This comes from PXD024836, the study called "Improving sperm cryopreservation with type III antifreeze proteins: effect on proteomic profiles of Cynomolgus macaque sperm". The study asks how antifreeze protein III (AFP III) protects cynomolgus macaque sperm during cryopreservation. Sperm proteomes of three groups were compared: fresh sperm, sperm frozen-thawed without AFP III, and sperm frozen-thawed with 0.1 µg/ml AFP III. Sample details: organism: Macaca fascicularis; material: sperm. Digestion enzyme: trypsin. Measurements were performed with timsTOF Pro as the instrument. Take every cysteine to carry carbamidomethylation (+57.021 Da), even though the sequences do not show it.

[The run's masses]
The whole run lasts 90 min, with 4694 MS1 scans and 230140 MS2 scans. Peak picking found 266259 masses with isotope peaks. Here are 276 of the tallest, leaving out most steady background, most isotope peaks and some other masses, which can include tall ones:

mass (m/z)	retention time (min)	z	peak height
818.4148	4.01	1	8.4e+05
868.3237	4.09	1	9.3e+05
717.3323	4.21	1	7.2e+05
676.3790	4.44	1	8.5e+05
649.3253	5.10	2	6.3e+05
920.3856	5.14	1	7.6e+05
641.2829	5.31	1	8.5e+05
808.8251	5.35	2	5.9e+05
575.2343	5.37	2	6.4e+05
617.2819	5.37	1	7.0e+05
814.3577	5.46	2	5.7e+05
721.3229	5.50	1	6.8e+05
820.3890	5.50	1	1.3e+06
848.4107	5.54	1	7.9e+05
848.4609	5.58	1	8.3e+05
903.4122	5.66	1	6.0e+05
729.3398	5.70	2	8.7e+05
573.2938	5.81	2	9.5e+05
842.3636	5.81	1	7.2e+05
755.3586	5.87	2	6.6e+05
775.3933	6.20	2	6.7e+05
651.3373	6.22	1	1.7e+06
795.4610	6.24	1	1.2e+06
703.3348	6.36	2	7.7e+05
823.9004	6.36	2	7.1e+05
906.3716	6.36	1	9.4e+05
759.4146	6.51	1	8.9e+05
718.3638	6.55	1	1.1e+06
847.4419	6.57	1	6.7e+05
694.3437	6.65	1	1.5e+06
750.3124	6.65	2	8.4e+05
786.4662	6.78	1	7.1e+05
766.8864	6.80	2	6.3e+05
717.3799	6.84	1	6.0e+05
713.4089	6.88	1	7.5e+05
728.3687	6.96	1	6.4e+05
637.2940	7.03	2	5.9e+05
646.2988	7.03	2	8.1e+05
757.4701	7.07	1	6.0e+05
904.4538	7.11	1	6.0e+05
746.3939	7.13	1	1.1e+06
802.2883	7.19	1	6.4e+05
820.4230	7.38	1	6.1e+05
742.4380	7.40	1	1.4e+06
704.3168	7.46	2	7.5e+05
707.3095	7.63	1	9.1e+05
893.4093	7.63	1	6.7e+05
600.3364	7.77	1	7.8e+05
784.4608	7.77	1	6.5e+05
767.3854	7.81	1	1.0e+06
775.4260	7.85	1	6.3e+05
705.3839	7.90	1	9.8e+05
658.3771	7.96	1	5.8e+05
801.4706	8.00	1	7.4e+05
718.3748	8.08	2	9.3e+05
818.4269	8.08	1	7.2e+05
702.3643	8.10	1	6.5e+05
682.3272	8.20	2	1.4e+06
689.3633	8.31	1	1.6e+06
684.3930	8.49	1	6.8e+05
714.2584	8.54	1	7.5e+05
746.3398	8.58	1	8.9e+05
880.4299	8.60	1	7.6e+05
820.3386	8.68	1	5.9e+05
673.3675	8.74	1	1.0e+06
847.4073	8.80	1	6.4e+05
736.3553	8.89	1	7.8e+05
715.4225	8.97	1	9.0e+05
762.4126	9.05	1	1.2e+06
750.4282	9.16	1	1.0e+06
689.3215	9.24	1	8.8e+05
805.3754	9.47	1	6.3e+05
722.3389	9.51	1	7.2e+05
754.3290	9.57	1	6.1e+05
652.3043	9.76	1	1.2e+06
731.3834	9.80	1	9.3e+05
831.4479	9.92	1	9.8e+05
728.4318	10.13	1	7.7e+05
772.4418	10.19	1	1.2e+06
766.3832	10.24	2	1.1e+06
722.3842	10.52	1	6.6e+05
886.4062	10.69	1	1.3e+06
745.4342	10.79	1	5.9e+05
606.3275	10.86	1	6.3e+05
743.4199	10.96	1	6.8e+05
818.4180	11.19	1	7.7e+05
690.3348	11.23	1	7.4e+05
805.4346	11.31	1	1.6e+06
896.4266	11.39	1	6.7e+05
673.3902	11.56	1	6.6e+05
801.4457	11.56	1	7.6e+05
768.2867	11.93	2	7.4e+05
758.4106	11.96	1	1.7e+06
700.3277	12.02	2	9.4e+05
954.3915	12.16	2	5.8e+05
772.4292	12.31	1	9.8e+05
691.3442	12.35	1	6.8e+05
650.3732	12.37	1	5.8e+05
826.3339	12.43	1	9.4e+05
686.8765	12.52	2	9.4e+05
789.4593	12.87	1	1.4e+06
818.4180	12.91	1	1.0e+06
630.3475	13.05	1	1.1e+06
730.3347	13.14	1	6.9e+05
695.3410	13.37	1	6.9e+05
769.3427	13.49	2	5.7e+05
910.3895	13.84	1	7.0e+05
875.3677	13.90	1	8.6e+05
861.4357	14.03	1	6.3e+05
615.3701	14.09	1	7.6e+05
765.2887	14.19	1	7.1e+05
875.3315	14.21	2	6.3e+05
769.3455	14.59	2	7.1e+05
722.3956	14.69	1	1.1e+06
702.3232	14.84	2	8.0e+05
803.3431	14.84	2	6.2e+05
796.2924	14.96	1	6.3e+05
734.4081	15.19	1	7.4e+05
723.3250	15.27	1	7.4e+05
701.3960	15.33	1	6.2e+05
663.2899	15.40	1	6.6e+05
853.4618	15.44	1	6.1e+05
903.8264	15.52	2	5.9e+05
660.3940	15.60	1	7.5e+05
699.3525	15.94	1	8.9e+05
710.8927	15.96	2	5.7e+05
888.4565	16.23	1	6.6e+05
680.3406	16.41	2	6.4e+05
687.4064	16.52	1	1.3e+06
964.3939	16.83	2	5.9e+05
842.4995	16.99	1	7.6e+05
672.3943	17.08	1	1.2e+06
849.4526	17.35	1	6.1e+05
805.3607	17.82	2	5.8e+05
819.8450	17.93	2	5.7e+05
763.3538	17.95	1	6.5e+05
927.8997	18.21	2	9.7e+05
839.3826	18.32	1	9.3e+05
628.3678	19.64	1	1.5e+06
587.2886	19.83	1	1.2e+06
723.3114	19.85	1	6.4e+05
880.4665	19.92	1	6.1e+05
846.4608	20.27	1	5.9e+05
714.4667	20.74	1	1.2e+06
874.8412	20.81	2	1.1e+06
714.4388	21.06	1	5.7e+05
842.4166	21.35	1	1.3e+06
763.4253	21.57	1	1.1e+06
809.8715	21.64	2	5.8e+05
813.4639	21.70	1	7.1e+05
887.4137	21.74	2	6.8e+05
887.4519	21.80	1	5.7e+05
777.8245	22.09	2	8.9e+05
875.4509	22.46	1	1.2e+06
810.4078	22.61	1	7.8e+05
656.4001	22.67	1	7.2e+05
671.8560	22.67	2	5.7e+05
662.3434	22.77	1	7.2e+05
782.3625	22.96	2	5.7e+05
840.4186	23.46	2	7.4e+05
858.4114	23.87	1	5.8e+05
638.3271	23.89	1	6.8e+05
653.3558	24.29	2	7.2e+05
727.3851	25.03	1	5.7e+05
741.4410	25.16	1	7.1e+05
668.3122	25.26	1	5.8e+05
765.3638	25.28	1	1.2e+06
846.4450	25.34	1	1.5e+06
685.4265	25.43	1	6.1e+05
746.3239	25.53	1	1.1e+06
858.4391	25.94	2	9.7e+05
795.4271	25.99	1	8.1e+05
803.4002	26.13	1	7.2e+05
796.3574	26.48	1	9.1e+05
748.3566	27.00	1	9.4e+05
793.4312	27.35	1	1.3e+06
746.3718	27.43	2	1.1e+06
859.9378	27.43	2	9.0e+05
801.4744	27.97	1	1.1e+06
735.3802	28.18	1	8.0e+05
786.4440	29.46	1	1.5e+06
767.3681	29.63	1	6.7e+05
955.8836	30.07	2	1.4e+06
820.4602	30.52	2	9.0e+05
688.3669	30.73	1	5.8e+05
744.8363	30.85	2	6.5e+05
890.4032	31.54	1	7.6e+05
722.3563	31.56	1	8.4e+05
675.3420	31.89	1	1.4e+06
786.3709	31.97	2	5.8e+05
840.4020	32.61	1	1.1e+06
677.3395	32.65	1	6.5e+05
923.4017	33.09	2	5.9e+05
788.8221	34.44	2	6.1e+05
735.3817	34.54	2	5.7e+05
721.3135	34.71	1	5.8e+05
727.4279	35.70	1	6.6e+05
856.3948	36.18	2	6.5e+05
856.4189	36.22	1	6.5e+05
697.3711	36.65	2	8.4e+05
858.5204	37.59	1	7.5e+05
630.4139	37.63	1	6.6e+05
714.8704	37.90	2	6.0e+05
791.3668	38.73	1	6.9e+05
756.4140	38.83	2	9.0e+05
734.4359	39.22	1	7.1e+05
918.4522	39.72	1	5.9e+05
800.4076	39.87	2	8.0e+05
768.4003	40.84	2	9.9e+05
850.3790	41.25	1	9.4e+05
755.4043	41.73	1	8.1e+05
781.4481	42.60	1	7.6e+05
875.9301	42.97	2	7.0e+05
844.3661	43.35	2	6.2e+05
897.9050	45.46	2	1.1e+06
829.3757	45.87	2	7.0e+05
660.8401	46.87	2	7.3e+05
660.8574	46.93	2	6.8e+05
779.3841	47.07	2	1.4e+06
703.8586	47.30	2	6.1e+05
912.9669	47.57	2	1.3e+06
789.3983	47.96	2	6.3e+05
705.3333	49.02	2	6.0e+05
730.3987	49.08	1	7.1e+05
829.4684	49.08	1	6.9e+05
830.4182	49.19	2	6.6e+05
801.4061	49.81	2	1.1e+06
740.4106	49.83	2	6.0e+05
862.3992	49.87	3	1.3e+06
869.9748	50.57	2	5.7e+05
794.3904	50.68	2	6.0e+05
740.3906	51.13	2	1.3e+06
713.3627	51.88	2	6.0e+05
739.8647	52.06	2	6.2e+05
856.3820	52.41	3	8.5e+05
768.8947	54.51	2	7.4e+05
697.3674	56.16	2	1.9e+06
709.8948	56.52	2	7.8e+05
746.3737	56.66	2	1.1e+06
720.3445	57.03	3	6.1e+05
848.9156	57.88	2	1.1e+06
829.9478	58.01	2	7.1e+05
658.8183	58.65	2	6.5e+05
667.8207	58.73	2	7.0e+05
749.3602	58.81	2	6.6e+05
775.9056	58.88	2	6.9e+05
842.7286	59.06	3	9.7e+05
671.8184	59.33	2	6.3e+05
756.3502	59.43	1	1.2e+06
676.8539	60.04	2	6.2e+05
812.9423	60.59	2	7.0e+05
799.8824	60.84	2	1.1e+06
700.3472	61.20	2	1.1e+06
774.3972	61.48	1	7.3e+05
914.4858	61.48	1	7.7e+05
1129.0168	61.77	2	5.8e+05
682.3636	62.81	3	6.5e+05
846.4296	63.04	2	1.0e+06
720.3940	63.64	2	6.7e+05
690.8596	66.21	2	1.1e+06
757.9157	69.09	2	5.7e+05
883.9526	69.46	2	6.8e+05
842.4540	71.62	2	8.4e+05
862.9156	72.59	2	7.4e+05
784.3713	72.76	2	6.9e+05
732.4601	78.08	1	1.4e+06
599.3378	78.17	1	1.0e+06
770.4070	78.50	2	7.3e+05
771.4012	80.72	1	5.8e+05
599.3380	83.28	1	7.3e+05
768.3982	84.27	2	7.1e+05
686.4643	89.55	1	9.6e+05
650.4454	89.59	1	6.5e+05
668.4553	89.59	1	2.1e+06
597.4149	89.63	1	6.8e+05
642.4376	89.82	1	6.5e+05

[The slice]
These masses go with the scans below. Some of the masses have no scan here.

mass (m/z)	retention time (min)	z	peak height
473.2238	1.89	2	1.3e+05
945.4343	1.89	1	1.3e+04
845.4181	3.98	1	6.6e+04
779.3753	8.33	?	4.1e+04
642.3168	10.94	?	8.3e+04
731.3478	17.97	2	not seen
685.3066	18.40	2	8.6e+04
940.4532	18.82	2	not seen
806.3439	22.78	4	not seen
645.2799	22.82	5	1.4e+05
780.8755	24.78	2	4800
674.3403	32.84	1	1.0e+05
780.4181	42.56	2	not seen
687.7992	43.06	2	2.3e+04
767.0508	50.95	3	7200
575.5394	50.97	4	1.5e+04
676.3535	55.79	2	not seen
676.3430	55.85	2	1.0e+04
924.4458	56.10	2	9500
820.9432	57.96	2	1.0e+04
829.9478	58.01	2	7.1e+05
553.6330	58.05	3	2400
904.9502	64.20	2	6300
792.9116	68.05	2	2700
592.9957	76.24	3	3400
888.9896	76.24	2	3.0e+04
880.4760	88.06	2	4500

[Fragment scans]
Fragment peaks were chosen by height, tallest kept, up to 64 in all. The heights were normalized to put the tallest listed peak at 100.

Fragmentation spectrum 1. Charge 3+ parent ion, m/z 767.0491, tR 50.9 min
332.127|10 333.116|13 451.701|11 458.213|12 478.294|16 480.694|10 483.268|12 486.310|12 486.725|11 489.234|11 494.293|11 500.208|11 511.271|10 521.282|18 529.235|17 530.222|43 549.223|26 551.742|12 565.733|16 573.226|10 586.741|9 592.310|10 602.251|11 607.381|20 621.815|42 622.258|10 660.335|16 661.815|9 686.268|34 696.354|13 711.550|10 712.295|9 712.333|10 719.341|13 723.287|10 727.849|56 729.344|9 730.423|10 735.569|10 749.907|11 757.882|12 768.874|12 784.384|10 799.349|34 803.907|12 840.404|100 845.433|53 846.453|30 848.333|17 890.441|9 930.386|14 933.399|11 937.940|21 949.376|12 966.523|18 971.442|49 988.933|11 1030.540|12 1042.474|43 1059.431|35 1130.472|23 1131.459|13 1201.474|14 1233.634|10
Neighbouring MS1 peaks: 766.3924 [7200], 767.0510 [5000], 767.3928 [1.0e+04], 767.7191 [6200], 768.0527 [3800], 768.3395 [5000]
Peak identities:
y8(2+) 483.268
y4 494.293
y5 607.381
y10(2+) 621.815
y12-NH3(2+) 719.341
y12(2+) 727.849
b6 730.423
y15(2+) 890.441
b16-H2O(2+) 937.940
Candidates:
1. VTYRPLDPDNYDKDLSFIK (0.90)

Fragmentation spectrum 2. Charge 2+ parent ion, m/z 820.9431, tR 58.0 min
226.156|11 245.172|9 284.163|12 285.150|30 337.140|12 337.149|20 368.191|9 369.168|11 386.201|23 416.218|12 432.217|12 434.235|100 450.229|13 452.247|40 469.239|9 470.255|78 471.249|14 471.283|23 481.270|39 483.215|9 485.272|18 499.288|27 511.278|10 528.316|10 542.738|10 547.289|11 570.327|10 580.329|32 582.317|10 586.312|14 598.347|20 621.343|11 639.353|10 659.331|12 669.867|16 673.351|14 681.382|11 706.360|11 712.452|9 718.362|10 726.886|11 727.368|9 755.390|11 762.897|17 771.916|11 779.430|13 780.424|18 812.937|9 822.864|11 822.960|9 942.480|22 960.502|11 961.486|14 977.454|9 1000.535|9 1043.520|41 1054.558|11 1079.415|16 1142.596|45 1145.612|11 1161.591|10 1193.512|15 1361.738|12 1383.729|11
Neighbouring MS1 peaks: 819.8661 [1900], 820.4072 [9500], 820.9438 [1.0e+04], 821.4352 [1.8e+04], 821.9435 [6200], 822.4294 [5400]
Peak identities:
b3 285.150
b4-H2O 368.191
b4-NH3 369.168
b4 386.201
y4-H2O 452.247
y4 470.255
b5-H2O 481.270
b5 499.288
b6-H2O 580.329
b6 598.347
y12-H2O(2+) 669.867
b7-H2O 681.382
y13-H2O(2+) 726.886
y13-NH3(2+) 727.368
y7 779.430
y8 942.480
y9 1043.520
b10-H2O 1054.558
y10 1142.596
Candidates:
1. GINTLVTYD(-h2o)LVPEPK (0.25)
2. GINTLVTYDLVPE(-h2o)PK (0.10)
Same sequence; the site is what is uncertain.

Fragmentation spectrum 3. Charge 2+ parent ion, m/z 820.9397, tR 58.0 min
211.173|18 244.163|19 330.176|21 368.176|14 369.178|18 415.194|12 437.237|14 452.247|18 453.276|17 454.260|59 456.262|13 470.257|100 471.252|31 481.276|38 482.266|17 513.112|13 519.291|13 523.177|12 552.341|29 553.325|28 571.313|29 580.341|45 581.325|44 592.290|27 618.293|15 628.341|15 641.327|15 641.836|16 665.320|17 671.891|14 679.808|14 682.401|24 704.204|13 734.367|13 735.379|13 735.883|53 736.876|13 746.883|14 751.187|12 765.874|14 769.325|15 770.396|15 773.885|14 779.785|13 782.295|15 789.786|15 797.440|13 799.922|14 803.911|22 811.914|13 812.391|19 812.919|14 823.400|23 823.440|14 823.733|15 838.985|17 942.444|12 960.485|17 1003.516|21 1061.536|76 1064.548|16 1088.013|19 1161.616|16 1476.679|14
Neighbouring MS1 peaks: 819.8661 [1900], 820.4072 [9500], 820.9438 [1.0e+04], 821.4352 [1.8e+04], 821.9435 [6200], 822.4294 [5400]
Peak identities:
y2 244.163
y4-H2O 452.247
a5 453.276
y4 470.257
b5 481.276
a6 552.341
b6 580.341
y11-H2O(2+) 628.341
y6 682.401
y13(2+) 735.883
y7 797.440
b9-NH3 942.444
y8 960.485
y9 1061.536
Candidates:
1. GINT(-h2o)LVTYDLVPEPK (0.70)

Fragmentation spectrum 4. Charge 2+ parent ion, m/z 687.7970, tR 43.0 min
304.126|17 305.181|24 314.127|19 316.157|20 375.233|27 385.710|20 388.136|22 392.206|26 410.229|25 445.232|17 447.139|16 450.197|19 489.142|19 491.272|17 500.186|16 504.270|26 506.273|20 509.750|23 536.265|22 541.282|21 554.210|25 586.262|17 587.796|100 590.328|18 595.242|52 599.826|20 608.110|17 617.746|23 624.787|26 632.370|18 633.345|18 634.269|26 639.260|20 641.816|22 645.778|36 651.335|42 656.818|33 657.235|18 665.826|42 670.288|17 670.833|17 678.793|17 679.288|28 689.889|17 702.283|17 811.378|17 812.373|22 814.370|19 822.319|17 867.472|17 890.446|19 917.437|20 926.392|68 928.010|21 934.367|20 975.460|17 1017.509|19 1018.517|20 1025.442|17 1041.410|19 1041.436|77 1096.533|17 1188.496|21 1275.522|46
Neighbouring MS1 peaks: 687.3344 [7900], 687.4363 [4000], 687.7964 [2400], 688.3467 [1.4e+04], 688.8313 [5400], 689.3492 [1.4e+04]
Peak identities:
b3-H2O 316.157
y3 375.233
y4 504.270
y5-H2O 633.345
y5 651.335
precursor-H2O(2+) 678.793
precursor-NH3(2+) 679.288
y6 811.378
y7 926.392
y8 1041.436
y9 1188.496
y10 1275.522
Candidates:
1. VSFDDCFESIR (0.99)

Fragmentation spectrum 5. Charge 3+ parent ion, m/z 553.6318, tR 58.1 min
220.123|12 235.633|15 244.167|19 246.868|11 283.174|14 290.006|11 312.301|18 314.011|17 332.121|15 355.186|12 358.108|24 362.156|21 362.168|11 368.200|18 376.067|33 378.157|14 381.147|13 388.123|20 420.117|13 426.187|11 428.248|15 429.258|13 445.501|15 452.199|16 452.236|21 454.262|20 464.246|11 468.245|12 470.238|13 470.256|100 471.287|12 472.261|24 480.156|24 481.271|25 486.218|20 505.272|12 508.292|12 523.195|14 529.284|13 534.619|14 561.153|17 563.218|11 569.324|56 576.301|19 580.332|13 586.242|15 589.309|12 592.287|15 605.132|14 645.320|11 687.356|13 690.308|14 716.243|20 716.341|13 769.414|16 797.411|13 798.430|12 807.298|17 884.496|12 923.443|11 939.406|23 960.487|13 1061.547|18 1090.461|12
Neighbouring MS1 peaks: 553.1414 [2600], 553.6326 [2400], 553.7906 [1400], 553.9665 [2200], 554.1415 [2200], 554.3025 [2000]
Peak identities:
y4(2+) 235.633
y2 244.167
int NTLV 428.248
y4 470.256
b5-H2O 481.271
y5 569.324
b6-H2O 580.332
y8 960.487
y9 1061.547
Candidates:
1. GINTLVTYDLVPEPK (0.90)

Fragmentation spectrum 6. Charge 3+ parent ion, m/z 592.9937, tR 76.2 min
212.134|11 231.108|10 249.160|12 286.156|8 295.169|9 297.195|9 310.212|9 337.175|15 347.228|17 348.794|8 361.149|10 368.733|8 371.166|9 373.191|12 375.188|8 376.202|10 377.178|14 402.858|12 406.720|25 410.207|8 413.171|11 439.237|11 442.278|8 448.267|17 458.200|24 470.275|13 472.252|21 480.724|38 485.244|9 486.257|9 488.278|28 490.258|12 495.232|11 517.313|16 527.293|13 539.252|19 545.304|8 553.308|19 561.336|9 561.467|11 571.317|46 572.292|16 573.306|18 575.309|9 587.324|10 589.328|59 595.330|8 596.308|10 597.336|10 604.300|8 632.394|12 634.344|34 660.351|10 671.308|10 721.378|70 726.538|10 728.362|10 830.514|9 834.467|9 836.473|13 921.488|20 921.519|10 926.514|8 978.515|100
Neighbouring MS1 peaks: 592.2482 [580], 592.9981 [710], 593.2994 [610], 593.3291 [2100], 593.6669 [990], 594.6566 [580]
Peak identities:
y3 347.228
y4 448.267
b4-H2O 470.275
b4 488.278
a5 561.336
b5-H2O 571.317
b5-NH3 572.292
precursor-NH3(3+) 587.324
b5 589.328
y5 634.344
y6 721.378
y7 834.467
y8 921.519
b9-NH3 926.514
y9 978.515
Candidates:
1. QFVLTPLGSLSWTTVK (0.99)

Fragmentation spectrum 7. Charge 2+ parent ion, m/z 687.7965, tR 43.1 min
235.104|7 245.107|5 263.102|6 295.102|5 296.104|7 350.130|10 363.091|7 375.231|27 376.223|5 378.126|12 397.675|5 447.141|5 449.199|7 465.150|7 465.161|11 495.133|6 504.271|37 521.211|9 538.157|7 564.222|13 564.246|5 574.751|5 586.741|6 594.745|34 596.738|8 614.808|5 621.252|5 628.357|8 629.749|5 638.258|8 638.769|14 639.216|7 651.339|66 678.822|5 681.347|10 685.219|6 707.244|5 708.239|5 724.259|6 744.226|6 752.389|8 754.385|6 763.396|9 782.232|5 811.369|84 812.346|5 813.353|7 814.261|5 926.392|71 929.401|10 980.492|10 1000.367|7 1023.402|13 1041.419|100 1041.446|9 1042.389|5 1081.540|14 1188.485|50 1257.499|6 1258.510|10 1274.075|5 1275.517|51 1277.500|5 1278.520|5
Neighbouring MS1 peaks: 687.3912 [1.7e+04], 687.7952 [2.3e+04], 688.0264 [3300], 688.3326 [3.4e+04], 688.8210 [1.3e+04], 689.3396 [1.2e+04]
Same precursor as scan 4 and at about the same time. Recurring here: scan 4's y3, y4, y5, y6, y7, y8, y9 and y10.
Peak identities:
int SF 235.104
int SFD 350.130
y3 375.231
int FDD 378.126
y6-NH3(2+) 397.675
b4 449.199
y4 504.271
y8(2+) 521.211
int FDDC 538.157
b5 564.222
y9(2+) 594.745
y10-NH3(2+) 629.749
y10(2+) 638.258
y5 651.339
b6 724.259
y6 811.369
y7 926.392
b8 1000.367
y8-H2O 1023.402
y8 1041.419
y9 1188.485
y10-H2O 1257.499
y10 1275.517
Candidates:
1. VSFDDCFESIR (0.99)

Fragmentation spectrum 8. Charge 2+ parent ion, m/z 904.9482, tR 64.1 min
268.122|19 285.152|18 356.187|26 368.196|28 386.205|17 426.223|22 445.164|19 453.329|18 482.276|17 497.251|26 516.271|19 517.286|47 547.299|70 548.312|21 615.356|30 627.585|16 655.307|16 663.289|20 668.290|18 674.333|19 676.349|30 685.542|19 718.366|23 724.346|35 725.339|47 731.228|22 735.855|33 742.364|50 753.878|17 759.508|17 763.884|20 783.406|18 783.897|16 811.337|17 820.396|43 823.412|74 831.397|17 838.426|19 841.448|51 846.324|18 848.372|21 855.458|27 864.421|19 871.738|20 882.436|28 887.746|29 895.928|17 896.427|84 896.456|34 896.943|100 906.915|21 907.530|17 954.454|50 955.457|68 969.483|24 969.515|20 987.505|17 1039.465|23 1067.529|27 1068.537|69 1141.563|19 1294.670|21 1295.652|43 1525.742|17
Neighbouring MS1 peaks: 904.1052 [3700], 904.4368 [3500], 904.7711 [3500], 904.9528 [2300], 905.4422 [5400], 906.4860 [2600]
Peak identities:
b3-NH3 268.122
b3 285.152
b4 356.187
y5 547.299
y6 676.349
y13-H2O(2+) 718.366
b8-H2O 724.346
b8-NH3 725.339
b8 742.364
y14-H2O(2+) 753.878
y7 823.412
b9-NH3 838.426
b9 855.458
precursor-H2O(2+) 895.928
precursor-NH3(2+) 896.456
y8 954.454
b10-NH3 969.483
y9 1067.529
y11 1295.652
Candidates:
1. GINAGTDILMFEGTELK (0.99)

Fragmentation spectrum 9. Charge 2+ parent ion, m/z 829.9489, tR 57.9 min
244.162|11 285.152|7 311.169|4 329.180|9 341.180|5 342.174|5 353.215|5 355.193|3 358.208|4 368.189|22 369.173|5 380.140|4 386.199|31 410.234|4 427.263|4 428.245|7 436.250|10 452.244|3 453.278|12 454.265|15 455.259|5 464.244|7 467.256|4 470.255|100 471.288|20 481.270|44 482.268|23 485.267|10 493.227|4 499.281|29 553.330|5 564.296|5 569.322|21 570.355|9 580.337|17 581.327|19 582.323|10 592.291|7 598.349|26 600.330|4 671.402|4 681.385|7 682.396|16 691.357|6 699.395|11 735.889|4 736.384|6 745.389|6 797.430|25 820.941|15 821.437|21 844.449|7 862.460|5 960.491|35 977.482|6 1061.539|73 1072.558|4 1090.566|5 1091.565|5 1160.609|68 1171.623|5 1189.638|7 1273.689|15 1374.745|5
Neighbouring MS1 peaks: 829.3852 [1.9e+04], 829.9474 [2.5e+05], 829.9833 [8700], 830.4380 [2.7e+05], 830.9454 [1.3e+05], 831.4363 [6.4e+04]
Same neutral mass as scan 5, at another charge and at about the same time. The peaks in common include scan 5's y2, y4, y5, y8 and y9.
Peak identities:
y2 244.162
b3 285.152
int INT-H2O 311.169
int INT 329.180
y3-H2O 355.193
b4-H2O 368.189
b4-NH3 369.173
int TYD 380.140
b4 386.199
int NTLV 428.245
y4-H2O 452.244
y4 470.255
a5 471.288
b5-H2O 481.270
int TYDL 493.227
b5 499.281
y5 569.322
a6 570.355
b6-H2O 580.337
b6-NH3 581.327
b6 598.349
a7 671.402
b7-H2O 681.385
b7 699.395
y13-H2O(2+) 735.889
y13-NH3(2+) 736.384
y7 797.430
precursor-H2O(2+) 820.941
precursor-NH3(2+) 821.437
b8-H2O 844.449
b8 862.460
y8 960.491
b9 977.482
y9 1061.539
b10-H2O 1072.558
b10 1090.566
b10 13C 1091.565
y10 1160.609
b11-H2O 1171.623
b11 1189.638
y11 1273.689
y12 1374.745
Candidates:
1. GINTLVTYDLVPEPK (0.99)

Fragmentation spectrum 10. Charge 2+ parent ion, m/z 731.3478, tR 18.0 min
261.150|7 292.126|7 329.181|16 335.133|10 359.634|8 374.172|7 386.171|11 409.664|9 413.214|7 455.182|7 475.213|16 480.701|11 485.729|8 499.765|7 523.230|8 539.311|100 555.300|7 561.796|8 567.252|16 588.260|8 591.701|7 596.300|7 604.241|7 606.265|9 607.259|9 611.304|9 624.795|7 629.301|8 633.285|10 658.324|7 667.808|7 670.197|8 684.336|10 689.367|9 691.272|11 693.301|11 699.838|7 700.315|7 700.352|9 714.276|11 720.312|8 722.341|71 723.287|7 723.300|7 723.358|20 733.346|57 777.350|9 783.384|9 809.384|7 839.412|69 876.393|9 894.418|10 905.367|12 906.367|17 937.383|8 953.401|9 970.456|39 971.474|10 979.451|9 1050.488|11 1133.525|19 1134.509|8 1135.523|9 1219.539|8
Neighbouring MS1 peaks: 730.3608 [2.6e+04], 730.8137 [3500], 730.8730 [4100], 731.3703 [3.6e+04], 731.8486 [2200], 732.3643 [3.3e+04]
Peak identities:
b3 329.181
b4-NH3 475.213
y9(2+) 485.729
y5 539.311
y10(2+) 567.252
b5-NH3 606.265
y12-H2O(2+) 658.324
precursor-H2O(2+) 722.341
y8 839.412
b8-H2O 905.367
b8-NH3 906.367
y9 970.456
y10 1133.525
Candidates:
1. QSLYMGNEPPPTK (0.85)

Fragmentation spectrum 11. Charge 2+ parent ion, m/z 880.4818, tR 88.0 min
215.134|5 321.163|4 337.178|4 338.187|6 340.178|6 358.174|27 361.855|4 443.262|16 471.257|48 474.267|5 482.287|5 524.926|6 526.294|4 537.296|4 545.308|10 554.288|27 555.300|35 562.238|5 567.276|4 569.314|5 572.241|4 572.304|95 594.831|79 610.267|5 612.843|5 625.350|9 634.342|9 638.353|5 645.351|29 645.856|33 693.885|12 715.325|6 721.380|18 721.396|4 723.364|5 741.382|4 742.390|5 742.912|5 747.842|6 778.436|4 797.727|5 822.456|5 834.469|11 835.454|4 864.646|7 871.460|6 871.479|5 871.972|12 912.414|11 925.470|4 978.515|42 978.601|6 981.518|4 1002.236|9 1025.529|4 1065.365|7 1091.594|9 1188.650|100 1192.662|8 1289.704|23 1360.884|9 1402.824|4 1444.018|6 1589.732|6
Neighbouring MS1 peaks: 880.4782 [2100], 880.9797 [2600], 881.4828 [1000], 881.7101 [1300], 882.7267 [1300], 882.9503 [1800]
Compared with scan 6, the neutral mass is about 17.01 Da lighter. Recurring here: scan 6's y5, y6, y7 and y9. Shifted by that mass: that scan's b4 to 471.257, b5 to 572.304.
Peak identities:
b3 358.174
a4 443.262
b4 471.257
y10-H2O(2+) 537.296
b5-H2O 554.288
b5 572.304
y11(2+) 594.831
y5 634.342
y12(2+) 645.351
y12(2+) 13C 645.856
y6 721.380
y14-NH3(2+) 742.912
y7 834.469
precursor-H2O(2+) 871.479
precursor-NH3(2+) 871.972
y9 978.515
y10 1091.594
y11 1188.650
y12 1289.704
Candidates:
1. (pyro)-QFVLTPLGSLSWTTVK (0.90)

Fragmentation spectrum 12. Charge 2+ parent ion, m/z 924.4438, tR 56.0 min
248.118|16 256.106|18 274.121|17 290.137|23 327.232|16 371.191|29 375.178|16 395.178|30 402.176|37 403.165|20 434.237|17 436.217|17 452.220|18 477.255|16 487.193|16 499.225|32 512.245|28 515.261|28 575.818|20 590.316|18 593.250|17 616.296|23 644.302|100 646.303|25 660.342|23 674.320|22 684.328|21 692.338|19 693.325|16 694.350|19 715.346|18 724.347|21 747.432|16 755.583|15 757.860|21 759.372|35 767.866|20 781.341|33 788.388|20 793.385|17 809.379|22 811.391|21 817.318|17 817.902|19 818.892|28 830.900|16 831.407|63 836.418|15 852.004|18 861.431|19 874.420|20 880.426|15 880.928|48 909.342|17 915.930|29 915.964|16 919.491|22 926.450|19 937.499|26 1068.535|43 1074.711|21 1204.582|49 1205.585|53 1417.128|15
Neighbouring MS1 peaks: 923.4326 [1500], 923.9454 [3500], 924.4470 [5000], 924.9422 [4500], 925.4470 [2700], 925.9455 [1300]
Peak identities:
b2-H2O 256.106
b2 274.121
int QLE 371.191
b3 402.176
y4 434.237
b4 515.261
b5 644.302
y13-NH3(2+) 715.346
b6-NH3 724.347
y8-H2O 861.431
precursor-NH3(2+) 915.930
y11 1204.582
y11 13C 1205.585
Candidates:
1. CLQLEPDLTNVMATSR (0.45)

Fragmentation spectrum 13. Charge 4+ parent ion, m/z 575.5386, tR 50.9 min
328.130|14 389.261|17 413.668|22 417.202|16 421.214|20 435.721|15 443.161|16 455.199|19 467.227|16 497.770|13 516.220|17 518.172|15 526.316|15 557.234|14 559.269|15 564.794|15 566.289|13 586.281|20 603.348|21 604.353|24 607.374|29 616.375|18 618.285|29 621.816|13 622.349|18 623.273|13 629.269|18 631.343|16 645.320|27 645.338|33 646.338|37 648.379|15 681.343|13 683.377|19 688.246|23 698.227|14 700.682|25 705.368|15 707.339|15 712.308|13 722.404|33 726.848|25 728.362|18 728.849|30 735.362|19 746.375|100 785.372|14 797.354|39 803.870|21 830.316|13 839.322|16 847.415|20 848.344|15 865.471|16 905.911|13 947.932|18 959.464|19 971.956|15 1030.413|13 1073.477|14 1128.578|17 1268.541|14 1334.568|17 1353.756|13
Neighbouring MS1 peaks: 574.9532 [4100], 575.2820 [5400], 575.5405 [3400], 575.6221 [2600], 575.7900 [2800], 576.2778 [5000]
Peak identities:
y9(2+) 564.794
b10(2+) 586.281
y5 607.374
y10(2+) 621.816
y6-NH3 705.368
y6 722.404
y13(2+) 785.372
y16-H2O(2+) 959.464
y9 1128.578
Candidates:
1. VTYRPLDPDNYDKDLSFIK (0.90)

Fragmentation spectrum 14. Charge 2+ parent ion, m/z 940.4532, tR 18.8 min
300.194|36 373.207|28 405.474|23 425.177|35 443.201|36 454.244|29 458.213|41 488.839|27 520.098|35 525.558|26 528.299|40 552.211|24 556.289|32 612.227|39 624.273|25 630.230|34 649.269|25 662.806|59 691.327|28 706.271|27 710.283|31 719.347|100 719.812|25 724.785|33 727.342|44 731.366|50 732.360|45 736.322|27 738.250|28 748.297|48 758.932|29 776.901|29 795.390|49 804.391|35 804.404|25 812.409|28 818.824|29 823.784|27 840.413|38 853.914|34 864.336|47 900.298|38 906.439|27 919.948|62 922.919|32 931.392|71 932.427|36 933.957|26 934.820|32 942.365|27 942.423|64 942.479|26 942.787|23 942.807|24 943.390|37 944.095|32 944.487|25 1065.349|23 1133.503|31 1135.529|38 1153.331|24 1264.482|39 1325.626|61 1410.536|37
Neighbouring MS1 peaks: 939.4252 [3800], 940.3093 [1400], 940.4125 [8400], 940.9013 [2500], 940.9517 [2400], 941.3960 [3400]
Peak identities:
b4 443.201
a5 528.299
b5 556.289
b11-NH3(2+) 624.273
y11(2+) 662.806
y12(2+) 719.347
y6 731.366
b7-NH3 795.390
b7 812.409
y14(2+) 840.413
Candidates:
1. AEELIQQEHADQAEIR (0.90)

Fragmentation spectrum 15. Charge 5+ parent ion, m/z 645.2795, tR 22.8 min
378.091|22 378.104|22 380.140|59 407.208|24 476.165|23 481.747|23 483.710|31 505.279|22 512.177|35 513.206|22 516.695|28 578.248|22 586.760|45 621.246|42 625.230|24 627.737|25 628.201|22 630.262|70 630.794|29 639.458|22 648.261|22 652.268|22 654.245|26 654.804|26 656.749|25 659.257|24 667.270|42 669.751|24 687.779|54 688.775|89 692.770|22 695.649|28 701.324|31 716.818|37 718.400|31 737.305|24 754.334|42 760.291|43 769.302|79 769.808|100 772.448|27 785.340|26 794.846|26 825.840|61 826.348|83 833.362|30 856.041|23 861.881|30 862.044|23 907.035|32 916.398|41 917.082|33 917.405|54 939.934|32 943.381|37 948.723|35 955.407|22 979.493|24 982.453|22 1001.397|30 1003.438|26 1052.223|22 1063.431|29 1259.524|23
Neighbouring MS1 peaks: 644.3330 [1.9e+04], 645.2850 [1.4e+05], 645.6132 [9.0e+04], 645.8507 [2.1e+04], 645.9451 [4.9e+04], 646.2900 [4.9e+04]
Peak identities:
int TDY 380.140
y12(3+) 513.206
b5-H2O 621.246
b10(2+) 630.262
y11(2+) 687.779
y12-H2O(2+) 760.291
y12(2+) 769.302
y12(2+) 13C 769.808
y13(2+) 825.840
y13(2+) 13C 826.348
y21(3+) 862.044
y22(3+) 916.398
y8 943.381
b16(2+) 982.453
y10 1259.524
Candidates:
1. VCTDYSCVHHSILLYDCRPEESCHGK (0.90)

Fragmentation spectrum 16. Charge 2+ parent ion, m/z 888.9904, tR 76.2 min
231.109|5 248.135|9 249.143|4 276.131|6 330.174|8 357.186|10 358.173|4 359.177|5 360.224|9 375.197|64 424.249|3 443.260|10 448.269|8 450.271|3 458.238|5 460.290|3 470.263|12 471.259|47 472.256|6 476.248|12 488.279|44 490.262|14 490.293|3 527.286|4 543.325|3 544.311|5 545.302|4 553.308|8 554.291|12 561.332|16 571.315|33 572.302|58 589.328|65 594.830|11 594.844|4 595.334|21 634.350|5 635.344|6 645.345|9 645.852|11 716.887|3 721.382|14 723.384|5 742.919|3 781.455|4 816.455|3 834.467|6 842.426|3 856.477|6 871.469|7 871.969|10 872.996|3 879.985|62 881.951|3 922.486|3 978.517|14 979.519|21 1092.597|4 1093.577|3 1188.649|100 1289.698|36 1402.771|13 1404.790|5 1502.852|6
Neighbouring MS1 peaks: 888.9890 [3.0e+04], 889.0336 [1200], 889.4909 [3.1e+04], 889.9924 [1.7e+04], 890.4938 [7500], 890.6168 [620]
Same neutral mass as scan 6, at another charge and at about the same time. The peaks in common include scan 6's b4, b5, y4, y5, y6, y7 and y9.
Peak identities:
a2 248.135
b2 276.131
b3-H2O 357.186
b3-NH3 358.173
int FVL 360.224
b3 375.197
y4 448.269
a4 460.290
b4-NH3 471.259
b4 488.279
a5 561.332
b5-H2O 571.315
b5-NH3 572.302
b5 589.328
y11(2+) 594.830
y5 634.350
y12(2+) 645.345
y12(2+) 13C 645.852
y6 721.382
y14-NH3(2+) 742.919
b7-H2O 781.455
y7-H2O 816.455
y7 834.467
b8 856.477
precursor-H2O(2+) 879.985
y9 978.517
y11 1188.649
y12 1289.698
y13 1402.771
Candidates:
1. QFVLTPLGSLSWTTVK (0.99)

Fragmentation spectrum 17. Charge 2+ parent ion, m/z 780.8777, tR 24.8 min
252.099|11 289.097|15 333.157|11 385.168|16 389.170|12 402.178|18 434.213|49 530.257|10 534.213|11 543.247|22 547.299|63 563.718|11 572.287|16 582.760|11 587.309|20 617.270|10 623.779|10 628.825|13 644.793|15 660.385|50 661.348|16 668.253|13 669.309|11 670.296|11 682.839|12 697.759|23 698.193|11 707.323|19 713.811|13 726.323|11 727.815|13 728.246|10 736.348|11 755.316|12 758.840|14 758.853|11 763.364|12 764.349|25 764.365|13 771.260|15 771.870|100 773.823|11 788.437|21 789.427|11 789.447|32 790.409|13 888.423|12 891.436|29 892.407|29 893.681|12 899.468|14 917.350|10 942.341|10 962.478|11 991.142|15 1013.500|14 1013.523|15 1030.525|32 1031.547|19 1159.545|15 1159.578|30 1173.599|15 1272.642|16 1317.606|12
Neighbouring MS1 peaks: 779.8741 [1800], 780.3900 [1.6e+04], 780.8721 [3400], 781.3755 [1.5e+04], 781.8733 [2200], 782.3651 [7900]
Peak identities:
b2 289.097
b3 402.178
y3 434.213
y4 547.299
y5 660.385
b6-H2O 755.316
precursor-H2O(2+) 771.870
y6 788.437
y7-NH3 899.468
y8-NH3 1013.523
y8 1030.525
y9 1159.578
y10 1272.642
Candidates:
1. QCLENQQLIMQR (0.99)

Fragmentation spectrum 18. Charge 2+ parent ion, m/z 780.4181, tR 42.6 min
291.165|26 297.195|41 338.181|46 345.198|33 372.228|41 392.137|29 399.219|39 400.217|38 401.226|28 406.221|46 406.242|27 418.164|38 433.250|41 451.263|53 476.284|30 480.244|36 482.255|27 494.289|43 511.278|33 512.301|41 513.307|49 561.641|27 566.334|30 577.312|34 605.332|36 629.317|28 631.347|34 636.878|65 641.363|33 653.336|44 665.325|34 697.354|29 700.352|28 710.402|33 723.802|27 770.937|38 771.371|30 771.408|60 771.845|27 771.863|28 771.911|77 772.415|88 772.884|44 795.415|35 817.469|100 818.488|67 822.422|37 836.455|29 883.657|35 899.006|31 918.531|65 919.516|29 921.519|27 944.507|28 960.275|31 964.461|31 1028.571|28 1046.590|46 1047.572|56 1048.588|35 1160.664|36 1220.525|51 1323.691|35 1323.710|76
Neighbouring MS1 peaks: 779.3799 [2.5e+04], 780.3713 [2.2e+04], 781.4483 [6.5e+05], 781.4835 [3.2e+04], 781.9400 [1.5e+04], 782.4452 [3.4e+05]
Peak identities:
b3 338.181
b4-H2O 433.250
b4 451.263
y4 480.244
b11-H2O(2+) 605.332
precursor-H2O(2+) 771.408
precursor-NH3(2+) 771.911
precursor-NH3(2+) 13C 772.415
y7 795.415
y12 1323.710
Candidates:
1. HVTISNITLTFEGK (0.90)

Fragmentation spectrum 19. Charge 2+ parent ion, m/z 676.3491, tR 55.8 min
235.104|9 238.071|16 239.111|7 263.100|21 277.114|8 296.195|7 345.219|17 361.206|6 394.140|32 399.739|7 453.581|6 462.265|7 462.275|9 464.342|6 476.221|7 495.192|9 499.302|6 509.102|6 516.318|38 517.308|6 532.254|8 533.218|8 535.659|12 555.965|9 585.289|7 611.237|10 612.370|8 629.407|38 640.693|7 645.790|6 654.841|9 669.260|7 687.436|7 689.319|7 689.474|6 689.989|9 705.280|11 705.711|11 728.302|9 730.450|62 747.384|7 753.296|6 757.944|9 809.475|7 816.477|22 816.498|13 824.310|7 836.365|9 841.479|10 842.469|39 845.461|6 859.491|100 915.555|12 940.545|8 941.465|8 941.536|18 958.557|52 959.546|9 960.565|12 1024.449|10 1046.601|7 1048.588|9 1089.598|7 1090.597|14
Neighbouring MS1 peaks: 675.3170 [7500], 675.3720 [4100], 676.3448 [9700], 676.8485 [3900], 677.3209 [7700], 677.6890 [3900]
Peak identities:
a2 235.104
b2 263.100
y3 345.219
b3 394.140
y4 516.318
y5 629.407
b6-H2O 705.280
y6 730.450
y7-H2O 841.479
y7-NH3 842.469
y7 859.491
y8-H2O 940.545
y8-NH3 941.536
y8 958.557
y9 1089.598
Candidates:
1. DFMVETIK(carb)LGR (0.90)

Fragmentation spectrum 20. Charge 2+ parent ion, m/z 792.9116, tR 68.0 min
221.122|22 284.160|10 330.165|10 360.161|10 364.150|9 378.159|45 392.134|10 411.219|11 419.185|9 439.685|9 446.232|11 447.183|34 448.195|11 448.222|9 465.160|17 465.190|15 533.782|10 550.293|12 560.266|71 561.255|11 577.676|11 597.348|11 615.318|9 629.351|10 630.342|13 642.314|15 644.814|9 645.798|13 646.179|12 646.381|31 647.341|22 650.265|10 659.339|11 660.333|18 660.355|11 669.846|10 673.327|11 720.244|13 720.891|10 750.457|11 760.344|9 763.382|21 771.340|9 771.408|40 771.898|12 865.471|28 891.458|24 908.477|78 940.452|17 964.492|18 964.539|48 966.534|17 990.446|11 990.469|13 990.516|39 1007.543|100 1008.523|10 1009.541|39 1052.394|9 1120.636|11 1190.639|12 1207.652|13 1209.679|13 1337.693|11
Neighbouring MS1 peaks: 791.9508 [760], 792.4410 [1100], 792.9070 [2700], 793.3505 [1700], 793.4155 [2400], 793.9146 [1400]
Peak identities:
a2 221.122
int ESL 330.165
b3 378.159
y8-NH3(2+) 446.232
b4-H2O 447.183
b4 465.190
b5-H2O 560.266
y6-NH3 629.351
y6 646.381
b6-H2O 659.339
y12-NH3(2+) 660.333
b12(2+) 669.846
y8-NH3 891.458
y8 908.477
y9-NH3 990.516
y9 1007.543
y10 1120.636
y11-NH3 1190.639
y11 1207.652
Candidates:
1. TFESLVDFSKALGK(carb) (0.20)
2. TFESLVDFSK(carb)ALGK (0.20)
Same sequence; the site is what is uncertain.

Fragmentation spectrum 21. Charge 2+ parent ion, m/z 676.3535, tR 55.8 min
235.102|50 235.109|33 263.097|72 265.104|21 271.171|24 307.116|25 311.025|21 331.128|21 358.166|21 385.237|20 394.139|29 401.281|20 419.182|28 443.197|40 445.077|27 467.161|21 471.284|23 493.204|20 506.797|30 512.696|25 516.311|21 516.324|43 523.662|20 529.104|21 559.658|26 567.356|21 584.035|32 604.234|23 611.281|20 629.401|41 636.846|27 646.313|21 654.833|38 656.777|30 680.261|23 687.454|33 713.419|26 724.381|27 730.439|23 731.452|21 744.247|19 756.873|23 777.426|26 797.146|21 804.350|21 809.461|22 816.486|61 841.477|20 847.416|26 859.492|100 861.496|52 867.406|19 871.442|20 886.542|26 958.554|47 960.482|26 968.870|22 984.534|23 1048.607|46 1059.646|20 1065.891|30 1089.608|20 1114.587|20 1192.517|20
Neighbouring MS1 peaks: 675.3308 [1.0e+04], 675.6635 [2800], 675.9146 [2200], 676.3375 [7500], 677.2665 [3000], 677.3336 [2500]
Same precursor as scan 19 and at about the same time. Shared peaks include that scan's b2, b3, y4, y5, y6, y7, y8 and y9.
Peak identities:
a2 235.109
b2 263.097
b3 394.139
b4 493.204
y4 516.324
b5-H2O 604.234
y5 629.401
y6-NH3 713.419
y6 730.439
y7-H2O 841.477
y7 859.492
y8 958.554
y9 1089.608
Candidates:
1. DFMVETIK(carb)LGR (0.90)

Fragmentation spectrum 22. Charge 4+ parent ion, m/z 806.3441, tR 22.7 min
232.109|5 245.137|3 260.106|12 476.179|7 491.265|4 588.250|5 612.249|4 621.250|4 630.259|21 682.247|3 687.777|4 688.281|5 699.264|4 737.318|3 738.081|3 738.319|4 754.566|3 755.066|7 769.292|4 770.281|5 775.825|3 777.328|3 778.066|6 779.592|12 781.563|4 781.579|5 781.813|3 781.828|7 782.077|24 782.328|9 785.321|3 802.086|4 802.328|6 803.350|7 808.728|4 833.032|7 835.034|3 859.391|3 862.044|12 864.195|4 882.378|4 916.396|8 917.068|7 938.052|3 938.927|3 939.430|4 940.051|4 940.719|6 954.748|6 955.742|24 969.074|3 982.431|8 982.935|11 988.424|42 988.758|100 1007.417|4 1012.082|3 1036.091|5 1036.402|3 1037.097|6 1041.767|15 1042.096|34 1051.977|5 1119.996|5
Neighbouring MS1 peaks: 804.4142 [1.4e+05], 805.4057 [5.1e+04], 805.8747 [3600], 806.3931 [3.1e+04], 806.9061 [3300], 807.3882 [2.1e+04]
Same neutral mass as scan 15, at another charge and at about the same time. Recurring here: that scan's b10(2+), b16(2+), y11(2+), y12(2+), y21(3+) and y22(3+).
Peak identities:
a2 232.109
b2 260.106
b4 476.179
y5 588.250
b10-H2O(2+) 621.250
b10(2+) 630.259
y11(2+) 687.777
y11(2+) 13C 688.281
y12(2+) 769.292
y25(4+) 781.579
y25(4+) 13C 781.828
y25(4+) 13C2 782.077
y25(4+) 13C3 782.328
precursor-NH3(4+) 802.086
y20(3+) 833.032
y21(3+) 862.044
y14(2+) 882.378
y22(3+) 916.396
y15(2+) 938.927
y15(2+) 13C 939.430
y23(3+) 954.748
b16(2+) 982.431
b16(2+) 13C 982.935
y24(3+) 988.424
y24(3+) 13C 988.758
y25(3+) 1041.767
y25(3+) 13C 1042.096
Candidates:
1. VCTDYSCVHHSILLYDCRPEESCHGK (0.90)

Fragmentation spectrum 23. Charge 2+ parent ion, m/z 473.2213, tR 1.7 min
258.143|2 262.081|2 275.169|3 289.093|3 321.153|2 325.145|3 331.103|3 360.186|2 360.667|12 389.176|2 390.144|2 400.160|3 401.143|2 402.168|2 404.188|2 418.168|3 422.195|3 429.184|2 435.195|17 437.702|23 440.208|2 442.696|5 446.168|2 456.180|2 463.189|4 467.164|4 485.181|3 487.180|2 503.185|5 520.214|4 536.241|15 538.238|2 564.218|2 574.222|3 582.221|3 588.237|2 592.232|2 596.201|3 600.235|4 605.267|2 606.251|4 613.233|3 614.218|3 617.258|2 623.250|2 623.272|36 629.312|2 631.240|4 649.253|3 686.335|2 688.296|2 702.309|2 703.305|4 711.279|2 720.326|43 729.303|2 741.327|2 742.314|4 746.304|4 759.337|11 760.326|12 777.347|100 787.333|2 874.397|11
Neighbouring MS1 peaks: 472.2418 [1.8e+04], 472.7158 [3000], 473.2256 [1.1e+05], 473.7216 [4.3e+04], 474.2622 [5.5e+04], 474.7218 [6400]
Peak identities:
y2-NH3 258.143
int TC 262.081
y2 275.169
int CQ 289.093
y6(2+) 360.667
y7(2+) 389.176
y3-NH3 418.168
y8-NH3(2+) 429.184
y3 435.195
y8(2+) 437.702
int PGPST 440.208
int PSTC 446.168
y4 536.241
int PSTCQ 574.222
int PGPSTC 600.235
y5-H2O 605.267
y5-NH3 606.251
y5 623.272
y6-H2O 702.309
y6-NH3 703.305
y6 720.326
y7-H2O 759.337
y7-NH3 760.326
y7 777.347
y8 874.397
Candidates:
1. APGPSTCQK (0.99)

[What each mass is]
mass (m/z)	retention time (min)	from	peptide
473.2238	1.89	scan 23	APGPSTCQK
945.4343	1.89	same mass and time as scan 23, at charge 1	APGPSTCQK
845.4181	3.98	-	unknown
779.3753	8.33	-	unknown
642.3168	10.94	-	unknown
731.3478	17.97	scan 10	QSLYMGNEPPPTK
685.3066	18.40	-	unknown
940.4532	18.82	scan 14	AEELIQQEHADQAEIR
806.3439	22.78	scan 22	VCTDYSCVHHSILLYDCRPEESCHGK
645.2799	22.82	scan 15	VCTDYSCVHHSILLYDCRPEESCHGK
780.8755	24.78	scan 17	QCLENQQLIMQR
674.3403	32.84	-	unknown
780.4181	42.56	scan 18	HVTISNITLTFEGK
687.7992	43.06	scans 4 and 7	VSFDDCFESIR
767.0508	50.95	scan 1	VTYRPLDPDNYDKDLSFIK
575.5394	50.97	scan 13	VTYRPLDPDNYDKDLSFIK
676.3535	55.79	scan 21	DFMVETIK(carb)LGR
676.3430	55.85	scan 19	DFMVETIK(carb)LGR
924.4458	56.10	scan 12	CLQLEPDLTNVMATSR (only a guess)
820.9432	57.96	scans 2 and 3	GINT(-h2o)LVTYDLVPEPK (uncertain)
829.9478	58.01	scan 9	GINTLVTYDLVPEPK
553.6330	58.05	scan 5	GINTLVTYDLVPEPK
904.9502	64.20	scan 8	GINAGTDILMFEGTELK
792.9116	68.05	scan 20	TFESLVDFSKALGK(carb) (only a guess)
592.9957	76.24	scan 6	QFVLTPLGSLSWTTVK
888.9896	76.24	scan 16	QFVLTPLGSLSWTTVK
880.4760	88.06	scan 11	(pyro)-QFVLTPLGSLSWTTVK